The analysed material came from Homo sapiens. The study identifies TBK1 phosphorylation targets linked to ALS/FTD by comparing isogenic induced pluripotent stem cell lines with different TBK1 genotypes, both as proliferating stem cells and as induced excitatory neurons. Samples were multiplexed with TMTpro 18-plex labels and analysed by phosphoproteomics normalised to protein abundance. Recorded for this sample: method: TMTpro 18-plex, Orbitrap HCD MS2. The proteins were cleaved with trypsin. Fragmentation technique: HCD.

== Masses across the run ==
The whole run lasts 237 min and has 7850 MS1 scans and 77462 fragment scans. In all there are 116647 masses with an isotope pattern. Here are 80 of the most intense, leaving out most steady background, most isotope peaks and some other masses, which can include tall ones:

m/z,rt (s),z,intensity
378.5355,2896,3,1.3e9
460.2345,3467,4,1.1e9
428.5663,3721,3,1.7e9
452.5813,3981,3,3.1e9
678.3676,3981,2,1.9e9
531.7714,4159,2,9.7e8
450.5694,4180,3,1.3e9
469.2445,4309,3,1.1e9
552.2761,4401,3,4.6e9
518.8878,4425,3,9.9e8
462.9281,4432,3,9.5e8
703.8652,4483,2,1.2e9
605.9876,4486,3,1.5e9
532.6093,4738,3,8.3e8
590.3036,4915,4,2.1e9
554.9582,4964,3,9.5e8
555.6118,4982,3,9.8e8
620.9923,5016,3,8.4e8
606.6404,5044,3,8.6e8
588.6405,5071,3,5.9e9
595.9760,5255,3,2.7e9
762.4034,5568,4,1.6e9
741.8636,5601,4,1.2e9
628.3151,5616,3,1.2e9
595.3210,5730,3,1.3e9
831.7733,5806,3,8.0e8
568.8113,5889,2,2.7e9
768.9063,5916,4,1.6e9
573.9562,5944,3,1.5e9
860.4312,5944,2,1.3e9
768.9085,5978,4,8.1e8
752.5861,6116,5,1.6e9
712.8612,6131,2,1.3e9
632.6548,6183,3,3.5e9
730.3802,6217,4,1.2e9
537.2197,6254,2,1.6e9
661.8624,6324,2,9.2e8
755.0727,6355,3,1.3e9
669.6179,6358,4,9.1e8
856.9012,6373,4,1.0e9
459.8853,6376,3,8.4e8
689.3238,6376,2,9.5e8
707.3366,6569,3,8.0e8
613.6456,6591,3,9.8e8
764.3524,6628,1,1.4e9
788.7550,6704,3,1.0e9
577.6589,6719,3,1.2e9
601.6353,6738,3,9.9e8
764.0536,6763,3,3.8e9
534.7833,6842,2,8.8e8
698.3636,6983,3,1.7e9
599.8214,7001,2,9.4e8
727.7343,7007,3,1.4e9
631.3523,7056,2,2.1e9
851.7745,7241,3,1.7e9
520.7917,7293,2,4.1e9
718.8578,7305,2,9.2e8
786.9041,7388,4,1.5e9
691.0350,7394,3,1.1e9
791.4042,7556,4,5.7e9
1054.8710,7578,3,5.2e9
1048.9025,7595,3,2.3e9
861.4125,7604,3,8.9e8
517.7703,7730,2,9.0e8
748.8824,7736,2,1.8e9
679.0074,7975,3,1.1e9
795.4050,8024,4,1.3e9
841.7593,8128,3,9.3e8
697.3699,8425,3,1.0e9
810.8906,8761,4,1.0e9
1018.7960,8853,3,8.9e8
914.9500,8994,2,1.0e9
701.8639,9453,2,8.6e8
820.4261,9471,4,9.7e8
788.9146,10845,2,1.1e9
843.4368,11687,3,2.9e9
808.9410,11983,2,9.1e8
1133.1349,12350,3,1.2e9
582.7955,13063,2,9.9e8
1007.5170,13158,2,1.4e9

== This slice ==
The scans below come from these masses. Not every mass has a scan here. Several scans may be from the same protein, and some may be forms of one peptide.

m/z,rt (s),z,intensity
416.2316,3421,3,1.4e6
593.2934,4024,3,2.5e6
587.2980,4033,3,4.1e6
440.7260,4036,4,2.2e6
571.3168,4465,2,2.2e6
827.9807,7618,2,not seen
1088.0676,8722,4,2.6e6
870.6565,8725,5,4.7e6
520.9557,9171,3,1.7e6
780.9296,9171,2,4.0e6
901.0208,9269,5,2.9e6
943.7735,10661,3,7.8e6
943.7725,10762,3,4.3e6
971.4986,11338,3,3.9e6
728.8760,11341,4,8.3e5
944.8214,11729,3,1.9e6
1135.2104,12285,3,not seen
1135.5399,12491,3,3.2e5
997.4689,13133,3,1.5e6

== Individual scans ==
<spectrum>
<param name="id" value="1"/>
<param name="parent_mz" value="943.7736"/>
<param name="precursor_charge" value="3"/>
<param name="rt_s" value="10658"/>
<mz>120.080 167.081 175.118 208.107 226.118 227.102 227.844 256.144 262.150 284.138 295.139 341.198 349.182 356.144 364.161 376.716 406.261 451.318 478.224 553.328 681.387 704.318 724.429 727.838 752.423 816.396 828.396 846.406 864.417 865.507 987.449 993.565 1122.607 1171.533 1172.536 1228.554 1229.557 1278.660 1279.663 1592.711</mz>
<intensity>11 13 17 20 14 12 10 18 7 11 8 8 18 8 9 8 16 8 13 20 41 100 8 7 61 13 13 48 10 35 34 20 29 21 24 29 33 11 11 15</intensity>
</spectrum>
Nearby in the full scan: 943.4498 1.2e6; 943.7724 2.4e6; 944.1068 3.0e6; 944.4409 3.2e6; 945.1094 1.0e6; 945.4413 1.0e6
Rank 1: [TMTpro]-TFQALQESS[Phospho]PQGPSPWPEESSR
Conf.: leaning, 80%
Also possible: [TMTpro]-TFQALQES[Phospho]SPQGPSPWPEESSR - doubtful, 20%
The doubt is over which residue is modified.
From: Zinc finger and SCAN domain-containing protein 10 (ZSCAN10, Q96SZ4)
Fragment assignments, taking the likeliest candidate:
mz,ion
120.08,immonium F
175.12,y1+
226.12,int. PQ
227.10,int. PE
256.14,int. PW-CO
262.15,y2+
284.14,int. PW
349.18,y3+
356.14,int. PEE
406.26,b1+
478.22,y4+
553.33,b2+
681.39,b3+
704.32,y6+
724.43,a4+
752.42,b4+
865.51,b5+
987.45,y8+
993.57,b6+
1122.61,b7+
1171.53,y10+
1172.54,y10+ isotope
1228.55,y11+
1229.56,y11+ isotope
1278.66,b9-H3PO4+
1279.66,b9-H3PO4+ isotope

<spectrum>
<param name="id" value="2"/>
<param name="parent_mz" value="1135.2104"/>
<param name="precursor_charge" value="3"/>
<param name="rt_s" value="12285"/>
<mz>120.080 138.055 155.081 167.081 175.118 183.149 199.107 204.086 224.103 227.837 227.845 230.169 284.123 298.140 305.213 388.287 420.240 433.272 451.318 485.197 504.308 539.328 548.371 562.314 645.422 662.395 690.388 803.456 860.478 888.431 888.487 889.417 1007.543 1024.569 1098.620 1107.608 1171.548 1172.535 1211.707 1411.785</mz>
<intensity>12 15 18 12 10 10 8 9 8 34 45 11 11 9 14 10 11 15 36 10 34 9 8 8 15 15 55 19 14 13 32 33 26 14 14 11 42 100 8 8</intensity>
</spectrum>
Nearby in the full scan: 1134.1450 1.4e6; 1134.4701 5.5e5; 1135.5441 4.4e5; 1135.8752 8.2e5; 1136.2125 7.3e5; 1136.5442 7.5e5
Rank 1: [TMTpro]-GAAWPTPILAESQADS[Phospho]PGVPGEPC[Carbamidomethyl]AQSLGR
Conf.: leaning, 70%
Also possible: [TMTpro]-GAAWPTPILAES[Phospho]QADSPGVPGEPC[Carbamidomethyl]AQSLGR - doubtful, 20%
The doubt is over which residue is modified.
From: Zinc finger and SCAN domain-containing protein 10 (ZSCAN10, Q96SZ4)
Fragment assignments, taking the likeliest candidate:
mz,ion
175.12,y1+
284.12,int. PGE
305.21,cleaved tag
433.27,b2+
504.31,b3+
662.40,a4+
690.39,b4+
888.43,y8+
888.49,b6+
1098.62,b8+
1171.55,y11+
1211.71,b9+
1411.79,b11+

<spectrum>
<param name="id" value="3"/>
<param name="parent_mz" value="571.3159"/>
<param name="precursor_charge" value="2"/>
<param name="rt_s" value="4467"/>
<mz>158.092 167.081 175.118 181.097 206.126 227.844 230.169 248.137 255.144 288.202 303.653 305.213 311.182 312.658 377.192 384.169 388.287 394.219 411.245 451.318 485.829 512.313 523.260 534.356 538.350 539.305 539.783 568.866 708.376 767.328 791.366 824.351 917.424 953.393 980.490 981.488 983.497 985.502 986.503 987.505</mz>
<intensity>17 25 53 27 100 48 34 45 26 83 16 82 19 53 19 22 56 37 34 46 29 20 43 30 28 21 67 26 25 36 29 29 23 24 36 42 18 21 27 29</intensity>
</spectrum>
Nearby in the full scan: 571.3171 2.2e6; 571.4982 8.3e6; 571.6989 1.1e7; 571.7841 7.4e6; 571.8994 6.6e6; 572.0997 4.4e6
Rank 1: [TMTpro]-EAPGPNPR
Conf.: fairly confident, 90%
From: MTOR-associated protein MEAK7 (MEAK7, Q6P9B6)
Fragment assignments:
mz,ion
158.09,y1-NH3+
175.12,y1+
255.14,y2-NH3+
305.21,cleaved tag
523.26,y5-NH3+
708.38,y7+

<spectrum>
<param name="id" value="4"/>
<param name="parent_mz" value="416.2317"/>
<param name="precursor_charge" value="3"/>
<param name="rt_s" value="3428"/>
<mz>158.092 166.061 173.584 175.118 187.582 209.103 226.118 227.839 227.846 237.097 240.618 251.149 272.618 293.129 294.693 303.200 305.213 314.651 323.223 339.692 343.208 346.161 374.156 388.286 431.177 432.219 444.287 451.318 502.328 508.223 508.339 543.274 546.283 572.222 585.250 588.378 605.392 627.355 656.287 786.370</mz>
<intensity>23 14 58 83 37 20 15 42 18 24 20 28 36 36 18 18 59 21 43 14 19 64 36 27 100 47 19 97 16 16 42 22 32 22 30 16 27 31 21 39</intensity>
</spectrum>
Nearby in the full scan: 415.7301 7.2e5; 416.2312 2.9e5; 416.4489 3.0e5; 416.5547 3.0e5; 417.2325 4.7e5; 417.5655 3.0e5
Rank 1: [TMTpro]-RPAADGAER
Conf.: fairly confident, 90%
From: DNA polymerase alpha subunit B (POLA2, Q14181)
Fragment assignments:
mz,ion
158.09,y1-NH3+
175.12,y1+
305.21,cleaved tag
432.22,y4+
786.37,y8+

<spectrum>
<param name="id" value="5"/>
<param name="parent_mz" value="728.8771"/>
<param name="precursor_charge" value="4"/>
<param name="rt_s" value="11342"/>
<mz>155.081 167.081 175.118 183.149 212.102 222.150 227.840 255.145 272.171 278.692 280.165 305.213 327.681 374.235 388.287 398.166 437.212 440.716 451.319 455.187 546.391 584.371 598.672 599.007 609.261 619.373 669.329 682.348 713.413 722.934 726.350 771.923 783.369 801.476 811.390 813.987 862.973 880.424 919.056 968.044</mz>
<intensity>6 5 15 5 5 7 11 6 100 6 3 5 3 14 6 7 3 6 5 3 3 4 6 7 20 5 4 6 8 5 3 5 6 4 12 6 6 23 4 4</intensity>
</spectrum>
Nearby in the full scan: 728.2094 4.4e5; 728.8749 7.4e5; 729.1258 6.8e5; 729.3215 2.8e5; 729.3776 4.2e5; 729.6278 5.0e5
Rank 1: [TMTpro]-S[Phospho]PLELGEK[TMTpro]LS[Phospho]PLPGGPGAGDPR
Conf.: fairly confident, 90%
From: NGFI-A-binding protein 2 (NAB2, Q15742)
Fragment assignments:
mz,ion
155.08,int. PG
175.12,y1+
212.10,int. PGG
255.15,y2-NH3+
272.17,y2+
305.21,cleaved tag
398.17,int. PGAGD
437.21,int. PGGPGA
440.72,y10++
546.39,int. K[TMTpro]L
584.37,b3-H3PO4+
619.37,int. GEK[TMTpro]
669.33,y7+
682.35,b3+
713.41,b4-H3PO4+
722.93,b8-H3PO4++
726.35,y8+
771.92,b8++
783.37,y9+
811.39,b4+
862.97,b10-H3PO4++
880.42,y10+
968.04,b12-H3PO4++

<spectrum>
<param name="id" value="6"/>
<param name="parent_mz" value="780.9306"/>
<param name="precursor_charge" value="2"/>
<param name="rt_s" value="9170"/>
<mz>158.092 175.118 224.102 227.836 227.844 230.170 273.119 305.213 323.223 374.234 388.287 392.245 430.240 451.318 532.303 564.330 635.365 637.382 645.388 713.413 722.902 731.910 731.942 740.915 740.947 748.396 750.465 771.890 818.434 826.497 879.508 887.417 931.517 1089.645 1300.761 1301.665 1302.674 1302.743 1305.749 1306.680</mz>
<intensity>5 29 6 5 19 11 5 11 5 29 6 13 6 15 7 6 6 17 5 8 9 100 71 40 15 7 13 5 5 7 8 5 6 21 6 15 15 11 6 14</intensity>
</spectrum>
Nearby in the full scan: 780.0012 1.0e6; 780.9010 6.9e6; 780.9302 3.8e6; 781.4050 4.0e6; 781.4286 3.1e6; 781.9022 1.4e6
Rank 1: [TMTpro]-S[Phospho]PLELGEK[TMTpro]
Conf.: confident, 99%
From: NGFI-A-binding protein 2 (NAB2, Q15742)
Fragment assignments:
mz,ion
305.21,cleaved tag
451.32,y1+
637.38,y3+
713.41,b4-H3PO4+
731.94,p-H3PO4++
750.47,y4+
826.50,b5-H3PO4+
879.51,y5+
1089.65,y7+

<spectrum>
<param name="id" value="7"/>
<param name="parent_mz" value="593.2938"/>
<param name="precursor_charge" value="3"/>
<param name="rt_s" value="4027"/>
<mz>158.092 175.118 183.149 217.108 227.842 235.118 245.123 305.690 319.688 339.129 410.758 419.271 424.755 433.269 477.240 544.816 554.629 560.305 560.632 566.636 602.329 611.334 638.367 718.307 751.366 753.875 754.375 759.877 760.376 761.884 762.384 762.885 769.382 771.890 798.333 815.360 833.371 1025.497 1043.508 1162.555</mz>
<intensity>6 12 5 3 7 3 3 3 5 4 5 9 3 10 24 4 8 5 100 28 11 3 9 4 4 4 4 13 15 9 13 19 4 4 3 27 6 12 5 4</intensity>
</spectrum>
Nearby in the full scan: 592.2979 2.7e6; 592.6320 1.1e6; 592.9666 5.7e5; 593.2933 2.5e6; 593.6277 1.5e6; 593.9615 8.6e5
Rank 1: [TMTpro]-GRHPLPGS[Phospho]DSQSR
Conf.: confident, 99%
From: Cell division cycle-associated protein 7 (CDCA7, Q9BWT1)
Fragment assignments:
mz,ion
158.09,y1-NH3+
175.12,y1+
235.12,int. HP
245.12,y2-NH3+
319.69,b3-NH3++
424.76,b5-NH3++
433.27,b5++
477.24,y4+
544.82,b8-H3PO4++
560.63,p-H3PO4+++
602.33,b9-H3PO4++
638.37,b3-NH3+
718.31,y7-H3PO4+
815.36,y8-H3PO4+
1025.50,y10-H3PO4+
1162.56,y11-H3PO4+

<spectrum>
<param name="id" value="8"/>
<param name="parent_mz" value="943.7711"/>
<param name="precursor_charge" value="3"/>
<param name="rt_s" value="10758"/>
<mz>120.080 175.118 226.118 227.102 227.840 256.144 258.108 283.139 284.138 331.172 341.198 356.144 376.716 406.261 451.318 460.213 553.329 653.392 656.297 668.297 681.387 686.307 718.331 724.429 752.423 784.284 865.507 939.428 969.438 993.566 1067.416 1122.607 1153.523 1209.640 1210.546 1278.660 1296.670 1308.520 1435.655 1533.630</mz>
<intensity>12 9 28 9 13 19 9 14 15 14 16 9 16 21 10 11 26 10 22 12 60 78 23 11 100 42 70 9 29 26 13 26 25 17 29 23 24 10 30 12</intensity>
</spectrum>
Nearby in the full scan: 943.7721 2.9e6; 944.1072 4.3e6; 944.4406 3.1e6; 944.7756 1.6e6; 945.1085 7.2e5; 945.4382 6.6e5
Rank 1: [TMTpro]-TFQALQESSPQGPSPWPEESS[Phospho]R
Conf.: tentative, 50%
Also possible: [TMTpro]-TFQALQESSPQGPSPWPEES[Phospho]SR - tentative, 45%
The doubt is over which residue is modified.
From: Zinc finger and SCAN domain-containing protein 10 (ZSCAN10, Q96SZ4)
Fragment assignments, taking the likeliest candidate:
mz,ion
120.08,immonium F
175.12,y1+
226.12,int. PQ
227.10,int. PE
256.14,int. PW-CO
258.11,int. QE
283.14,int. PQG
284.14,int. PW
331.17,y3-H3PO4+
356.14,int. PEE
406.26,b1+
460.21,y4-H3PO4+
553.33,b2+
653.39,a3+
681.39,b3+
686.31,y6-H3PO4+
718.33,y13-H3PO4++
724.43,a4+
752.42,b4+
784.28,y6+
865.51,b5+
969.44,y8-H3PO4+
993.57,b6+
1067.42,y8+
1122.61,b7+
1153.52,y10-H3PO4+
1209.64,b8+
1210.55,y11-H3PO4+
1278.66,b9-H2O+
1296.67,b9+
1308.52,y11+
1435.66,y13-H3PO4+
1533.63,y13+

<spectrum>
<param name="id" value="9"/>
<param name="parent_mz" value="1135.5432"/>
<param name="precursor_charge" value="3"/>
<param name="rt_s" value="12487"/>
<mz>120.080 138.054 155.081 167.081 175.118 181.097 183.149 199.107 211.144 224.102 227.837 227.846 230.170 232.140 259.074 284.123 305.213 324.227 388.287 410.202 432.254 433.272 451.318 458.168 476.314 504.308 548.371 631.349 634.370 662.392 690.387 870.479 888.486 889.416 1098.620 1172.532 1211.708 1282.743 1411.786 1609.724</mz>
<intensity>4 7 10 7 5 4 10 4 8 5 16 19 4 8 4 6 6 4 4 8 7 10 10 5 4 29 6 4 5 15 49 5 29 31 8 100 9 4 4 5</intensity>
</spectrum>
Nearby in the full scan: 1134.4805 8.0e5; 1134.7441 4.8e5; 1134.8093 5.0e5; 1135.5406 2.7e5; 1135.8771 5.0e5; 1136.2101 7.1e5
Rank 1: [TMTpro]-GAAWPTPILAESQADS[Phospho]PGVPGEPC[Carbamidomethyl]AQ[Deamidated]SLGR
Conf.: fairly confident, 90%
From: Zinc finger and SCAN domain-containing protein 10 (ZSCAN10, Q96SZ4)
Fragment assignments:
mz,ion
155.08,int. PG
175.12,y1+
181.10,int. PT-H2O
183.15,int. PI-CO
199.11,int. PT
211.14,int. PI
232.14,y2+
284.12,int. PGE
305.21,cleaved tag
324.23,int. PIL
432.25,y4+
433.27,b2+
458.17,int. EPC[Carbamidomethyl]A
476.31,a3+
504.31,b3+
662.39,a4+
690.39,b4+
870.48,b6-H2O+
888.49,b6+
889.42,y8+
1098.62,b8+
1172.53,y11+
1211.71,b9+
1282.74,b10+
1411.79,b11+
1609.72,y16-H3PO4+

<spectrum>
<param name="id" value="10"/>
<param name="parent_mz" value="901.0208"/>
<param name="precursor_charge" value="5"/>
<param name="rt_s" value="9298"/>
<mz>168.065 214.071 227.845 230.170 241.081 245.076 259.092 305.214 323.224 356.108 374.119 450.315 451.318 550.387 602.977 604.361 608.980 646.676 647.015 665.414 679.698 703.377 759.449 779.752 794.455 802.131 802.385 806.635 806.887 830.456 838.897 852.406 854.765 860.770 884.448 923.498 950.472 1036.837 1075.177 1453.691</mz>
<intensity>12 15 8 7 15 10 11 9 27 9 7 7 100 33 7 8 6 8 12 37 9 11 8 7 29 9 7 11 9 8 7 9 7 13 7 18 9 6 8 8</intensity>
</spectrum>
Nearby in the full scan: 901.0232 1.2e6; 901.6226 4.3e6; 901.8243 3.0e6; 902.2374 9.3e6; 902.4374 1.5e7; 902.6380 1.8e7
Rank 1: no reliable match

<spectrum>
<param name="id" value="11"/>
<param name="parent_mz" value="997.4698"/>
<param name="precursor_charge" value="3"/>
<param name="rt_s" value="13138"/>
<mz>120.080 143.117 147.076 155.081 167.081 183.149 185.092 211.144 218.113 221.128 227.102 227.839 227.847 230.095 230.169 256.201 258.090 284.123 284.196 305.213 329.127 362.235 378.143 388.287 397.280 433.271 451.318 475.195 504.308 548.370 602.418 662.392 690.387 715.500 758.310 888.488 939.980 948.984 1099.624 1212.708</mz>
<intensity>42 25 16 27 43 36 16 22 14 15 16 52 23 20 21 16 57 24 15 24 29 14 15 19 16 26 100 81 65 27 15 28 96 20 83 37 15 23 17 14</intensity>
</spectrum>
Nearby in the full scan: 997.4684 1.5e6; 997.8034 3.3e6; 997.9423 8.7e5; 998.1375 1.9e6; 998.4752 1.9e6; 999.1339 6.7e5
Against scan 9, the neutral mass is about 414.22 Da lighter. Shared peaks include scan 9's b2+, b3+, b4+ and b6+. Moved by the same mass: that scan's y8+ to 475.20 (y4+ here), y11+ to 758.31 (y7+ here).
Rank 1: [TMTpro]-GAAWPTPILAESQADS[Phospho]PGVPGEPC[Carbamidomethyl]AQ
Conf.: leaning, 75%
Also possible: [TMTpro]-GAAWPTPILAES[Phospho]QADSPGVPGEPC[Carbamidomethyl]AQ - doubtful, 15%
The doubt is over which residue is modified.
From: Zinc finger and SCAN domain-containing protein 10 (ZSCAN10, Q96SZ4)
Fragment assignments, taking the likeliest candidate:
mz,ion
147.08,y1+
218.11,y2+
284.12,int. PGE
305.21,cleaved tag
329.13,int. PC[Carbamidomethyl]A
362.24,b1+
378.14,y3+
433.27,b2+
475.20,y4+
504.31,b3+
662.39,a4+
690.39,b4+
758.31,y7+
888.49,b6+

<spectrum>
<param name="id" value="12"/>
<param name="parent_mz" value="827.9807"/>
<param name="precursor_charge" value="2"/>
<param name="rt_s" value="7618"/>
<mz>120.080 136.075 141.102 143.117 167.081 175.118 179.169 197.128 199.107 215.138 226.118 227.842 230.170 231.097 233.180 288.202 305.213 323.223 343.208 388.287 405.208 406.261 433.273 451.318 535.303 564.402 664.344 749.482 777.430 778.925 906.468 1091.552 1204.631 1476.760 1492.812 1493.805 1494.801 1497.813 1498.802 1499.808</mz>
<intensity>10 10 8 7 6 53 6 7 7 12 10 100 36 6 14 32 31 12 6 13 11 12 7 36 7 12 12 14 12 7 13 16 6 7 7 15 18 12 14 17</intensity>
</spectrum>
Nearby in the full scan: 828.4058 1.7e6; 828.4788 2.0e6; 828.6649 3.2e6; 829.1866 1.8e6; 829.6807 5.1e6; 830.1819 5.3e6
Rank 1: [TMTpro]-TEELEGQIK[TMTpro]
Conf.: confident, 99%
From: Early endosome antigen 1 (EEA1, Q15075)
Fragment assignments:
mz,ion
305.21,cleaved tag
406.26,b1+
451.32,y1+
535.30,b2+
564.40,y2+
664.34,b3+
749.48,y4+
777.43,b4+
906.47,b5+
1091.55,b7+
1204.63,b8+

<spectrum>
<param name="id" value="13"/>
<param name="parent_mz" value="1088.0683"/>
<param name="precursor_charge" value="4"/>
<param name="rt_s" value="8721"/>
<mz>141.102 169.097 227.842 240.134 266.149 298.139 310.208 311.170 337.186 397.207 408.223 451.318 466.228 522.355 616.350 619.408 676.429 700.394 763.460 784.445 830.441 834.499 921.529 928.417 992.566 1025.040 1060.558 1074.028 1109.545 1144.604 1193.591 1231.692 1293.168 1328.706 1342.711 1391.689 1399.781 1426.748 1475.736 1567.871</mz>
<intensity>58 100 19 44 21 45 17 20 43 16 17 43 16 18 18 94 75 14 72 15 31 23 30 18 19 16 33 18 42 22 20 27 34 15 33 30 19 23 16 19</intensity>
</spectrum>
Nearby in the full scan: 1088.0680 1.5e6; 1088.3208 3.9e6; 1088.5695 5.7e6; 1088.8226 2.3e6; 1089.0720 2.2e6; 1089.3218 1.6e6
Rank 1: [TMTpro]-RAS[Phospho]NDQRPQEVPAEALAPAPAEVPAPAPAAASASGPAK[TMTpro]
Conf.: fairly confident, 90%
From: Nischarin (NISCH, Q9Y2I1)
Fragment assignments:
mz,ion
141.10,int. PA-CO
169.10,int. PA
240.13,int. APA
266.15,int. PAP
298.14,int. PAE
310.21,y3++
311.17,int. APAA
337.19,int. APAP
397.21,int. EVPA
408.22,int. PAPAA
451.32,y1+
466.23,int. PAPAE
522.36,y2+
616.35,y11++
619.41,y3+
676.43,y4+
700.39,y13++
763.46,y5+
784.45,y15++
830.44,b5-H3PO4+
834.50,y6+
921.53,y7+
928.42,b5+
992.57,y8+
1025.04,b16-H3PO4++
1060.56,b17-H3PO4++
1074.03,b16++
1109.55,b17++
1144.60,b19-H3PO4++
1193.59,b19++
1231.69,y11+
1293.17,b22-H3PO4++
1391.69,b23++
1399.78,y13+
1426.75,b25-H3PO4++
1475.74,b25++
1567.87,y15+

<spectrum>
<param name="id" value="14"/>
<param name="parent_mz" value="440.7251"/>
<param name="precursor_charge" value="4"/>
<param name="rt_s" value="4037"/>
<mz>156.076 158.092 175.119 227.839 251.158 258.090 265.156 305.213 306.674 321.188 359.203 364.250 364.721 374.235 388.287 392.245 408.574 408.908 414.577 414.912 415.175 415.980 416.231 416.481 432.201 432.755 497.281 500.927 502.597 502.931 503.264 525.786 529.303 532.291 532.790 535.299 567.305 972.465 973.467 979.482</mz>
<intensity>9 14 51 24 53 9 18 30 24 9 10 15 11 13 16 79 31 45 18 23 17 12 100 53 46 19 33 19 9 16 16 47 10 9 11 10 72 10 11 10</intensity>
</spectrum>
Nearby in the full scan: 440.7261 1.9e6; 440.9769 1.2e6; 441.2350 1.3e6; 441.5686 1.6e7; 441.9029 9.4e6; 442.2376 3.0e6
Rank 1: [TMTpro]-SHT[Phospho]GEK[TMTpro]PC[Carbamidomethyl]R
Conf.: confident, 99%
From: Zinc finger and SCAN domain-containing protein 10 (ZSCAN10, Q96SZ4)
Fragment assignments:
mz,ion
158.09,y1-NH3+
175.12,y1+
258.09,int. PC[Carbamidomethyl]
265.16,b2++
305.21,cleaved tag
306.67,b3-H3PO4++
364.25,a1+
392.25,b1+
415.18,y3-NH3+
416.23,p-H3PO4++++
416.48,p-H3PO4++++ isotope
432.20,y3+
432.76,y4++
497.28,y5++
525.79,y6++
529.30,b2+
567.31,y7-H3PO4++

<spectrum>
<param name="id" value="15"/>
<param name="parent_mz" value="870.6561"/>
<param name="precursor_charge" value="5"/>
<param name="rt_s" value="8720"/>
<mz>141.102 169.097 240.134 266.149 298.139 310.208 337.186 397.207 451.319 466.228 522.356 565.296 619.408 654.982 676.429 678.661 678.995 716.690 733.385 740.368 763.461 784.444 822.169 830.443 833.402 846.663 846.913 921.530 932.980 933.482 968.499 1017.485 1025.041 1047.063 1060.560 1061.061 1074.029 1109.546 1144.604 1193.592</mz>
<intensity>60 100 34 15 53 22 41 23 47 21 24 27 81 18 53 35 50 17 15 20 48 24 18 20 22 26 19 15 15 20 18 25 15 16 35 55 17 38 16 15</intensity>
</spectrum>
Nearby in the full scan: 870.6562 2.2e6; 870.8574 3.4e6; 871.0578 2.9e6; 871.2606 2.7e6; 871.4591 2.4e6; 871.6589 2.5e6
Same neutral mass as scan 13, at another charge and at about the same time. Shared peaks include that scan's y1+, y2+, y3+, y3++, y4+, y5+, y7+ and y15++.
Rank 1: [TMTpro]-RAS[Phospho]NDQRPQEVPAEALAPAPAEVPAPAPAAASASGPAK[TMTpro]
Conf.: fairly confident, 90%
From: Nischarin (NISCH, Q9Y2I1)
Fragment assignments:
mz,ion
141.10,int. PA-CO
169.10,int. PA
240.13,int. APA
266.15,int. PAP
298.14,int. PAE
310.21,y3++
337.19,int. APAP
397.21,int. EVPA
451.32,y1+
466.23,int. PAPAE
522.36,y2+
565.30,int. PAPAEV
619.41,y3+
654.98,b14+++
676.43,y4+
678.66,b15+++
679.00,b15+++ isotope
763.46,y5+
784.44,y15++
830.44,b5-H3PO4+
833.40,b11++
921.53,y7+
932.98,b14-H3PO4++
933.48,b14-H3PO4++ isotope
968.50,b15-H3PO4++
1017.49,b15++
1025.04,b16-H3PO4++
1060.56,b17-H3PO4++
1061.06,b17-H3PO4++ isotope
1074.03,b16++
1109.55,b17++
1144.60,b19-H3PO4++
1193.59,b19++

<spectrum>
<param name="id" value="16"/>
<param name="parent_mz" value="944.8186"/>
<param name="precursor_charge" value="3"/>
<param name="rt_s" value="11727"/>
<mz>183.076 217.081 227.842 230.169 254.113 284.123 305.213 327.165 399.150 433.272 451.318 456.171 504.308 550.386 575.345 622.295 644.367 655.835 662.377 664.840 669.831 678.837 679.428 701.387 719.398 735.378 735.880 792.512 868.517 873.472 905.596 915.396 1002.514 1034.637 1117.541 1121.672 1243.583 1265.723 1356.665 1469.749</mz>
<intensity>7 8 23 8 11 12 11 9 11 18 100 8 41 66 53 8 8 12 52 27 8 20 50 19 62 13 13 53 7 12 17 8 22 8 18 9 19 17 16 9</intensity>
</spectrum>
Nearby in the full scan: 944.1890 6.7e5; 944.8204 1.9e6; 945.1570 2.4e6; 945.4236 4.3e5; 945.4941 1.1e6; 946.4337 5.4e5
Rank 1: [TMTpro]-GAAASGPGEDGS[Phospho]LLGSSEILEVK[TMTpro]
Conf.: confident, 99%
From: Zinc finger and SCAN domain-containing protein 10 (ZSCAN10, Q96SZ4)
Fragment assignments:
mz,ion
217.08,int. SE
284.12,int. PGE
305.21,cleaved tag
399.15,int. PGED
433.27,b2+
451.32,y1+
456.17,int. PGEDG
504.31,b3+
550.39,y2+
575.35,b4+
644.37,b5-H2O+
662.38,b5+
679.43,y3+
701.39,b6-H2O+
719.40,b6+
792.51,y4+
873.47,b8+
905.60,y5+
1002.51,b9+
1034.64,y6+
1117.54,b10+
1121.67,y7+
1243.58,b12-H3PO4+
1265.72,y9+
1356.67,b13-H3PO4+
1469.75,b14-H3PO4+

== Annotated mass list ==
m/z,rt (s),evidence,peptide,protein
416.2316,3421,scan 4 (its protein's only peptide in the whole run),[TMTpro]-RPAADGAER,POLA2 (rests on one peptide)
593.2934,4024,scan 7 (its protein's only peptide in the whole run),[TMTpro]-GRHPLPGS[Phospho]DSQSR,CDCA7 (rests on one peptide)
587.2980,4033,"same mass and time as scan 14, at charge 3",[TMTpro]-SHT[Phospho]GEK[TMTpro]PC[Carbamidomethyl]R,ZSCAN10
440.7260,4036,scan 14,[TMTpro]-SHT[Phospho]GEK[TMTpro]PC[Carbamidomethyl]R,ZSCAN10
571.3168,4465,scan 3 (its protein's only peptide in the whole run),[TMTpro]-EAPGPNPR,MEAK7 (rests on one peptide)
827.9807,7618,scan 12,[TMTpro]-TEELEGQIK[TMTpro],EEA1
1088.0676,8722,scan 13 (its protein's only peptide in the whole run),[TMTpro]-RAS[Phospho]NDQRPQEVPAEALAPAPAEVPAPAPAAASASGPAK[TMTpro],NISCH (rests on one peptide)
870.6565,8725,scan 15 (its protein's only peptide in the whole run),[TMTpro]-RAS[Phospho]NDQRPQEVPAEALAPAPAEVPAPAPAAASASGPAK[TMTpro],NISCH (rests on one peptide)
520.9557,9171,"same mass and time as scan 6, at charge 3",[TMTpro]-S[Phospho]PLELGEK[TMTpro],NAB2
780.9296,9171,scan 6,[TMTpro]-S[Phospho]PLELGEK[TMTpro],NAB2
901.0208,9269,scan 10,unassigned,-
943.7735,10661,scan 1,[TMTpro]-TFQALQESS[Phospho]PQGPSPWPEESSR (site uncertain),ZSCAN10
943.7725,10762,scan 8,[TMTpro]-TFQALQESSPQGPSPWPEESS[Phospho]R (site uncertain),ZSCAN10
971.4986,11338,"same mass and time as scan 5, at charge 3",[TMTpro]-S[Phospho]PLELGEK[TMTpro]LS[Phospho]PLPGGPGAGDPR,NAB2
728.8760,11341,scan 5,[TMTpro]-S[Phospho]PLELGEK[TMTpro]LS[Phospho]PLPGGPGAGDPR,NAB2
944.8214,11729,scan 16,[TMTpro]-GAAASGPGEDGS[Phospho]LLGSSEILEVK[TMTpro],ZSCAN10
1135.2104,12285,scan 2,[TMTpro]-GAAWPTPILAESQADS[Phospho]PGVPGEPC[Carbamidomethyl]AQSLGR (site uncertain),ZSCAN10
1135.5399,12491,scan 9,[TMTpro]-GAAWPTPILAESQADS[Phospho]PGVPGEPC[Carbamidomethyl]AQ[Deamidated]SLGR,ZSCAN10
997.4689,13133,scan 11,[TMTpro]-GAAWPTPILAESQADS[Phospho]PGVPGEPC[Carbamidomethyl]AQ (site uncertain),ZSCAN10

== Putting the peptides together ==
- Scans 1, 2, 8, 9, 11, 14 and 16: 5 peptides of Zinc finger and SCAN domain-containing protein 10 (ZSCAN10, Q96SZ4). These scans cover residues 214-235, 281-333 and 627-635 of its 780 residues.
- Scans 5 and 6: 2 peptides of NGFI-A-binding protein 2 (NAB2, Q15742). These scans cover residues 162-183 of its 525 residues.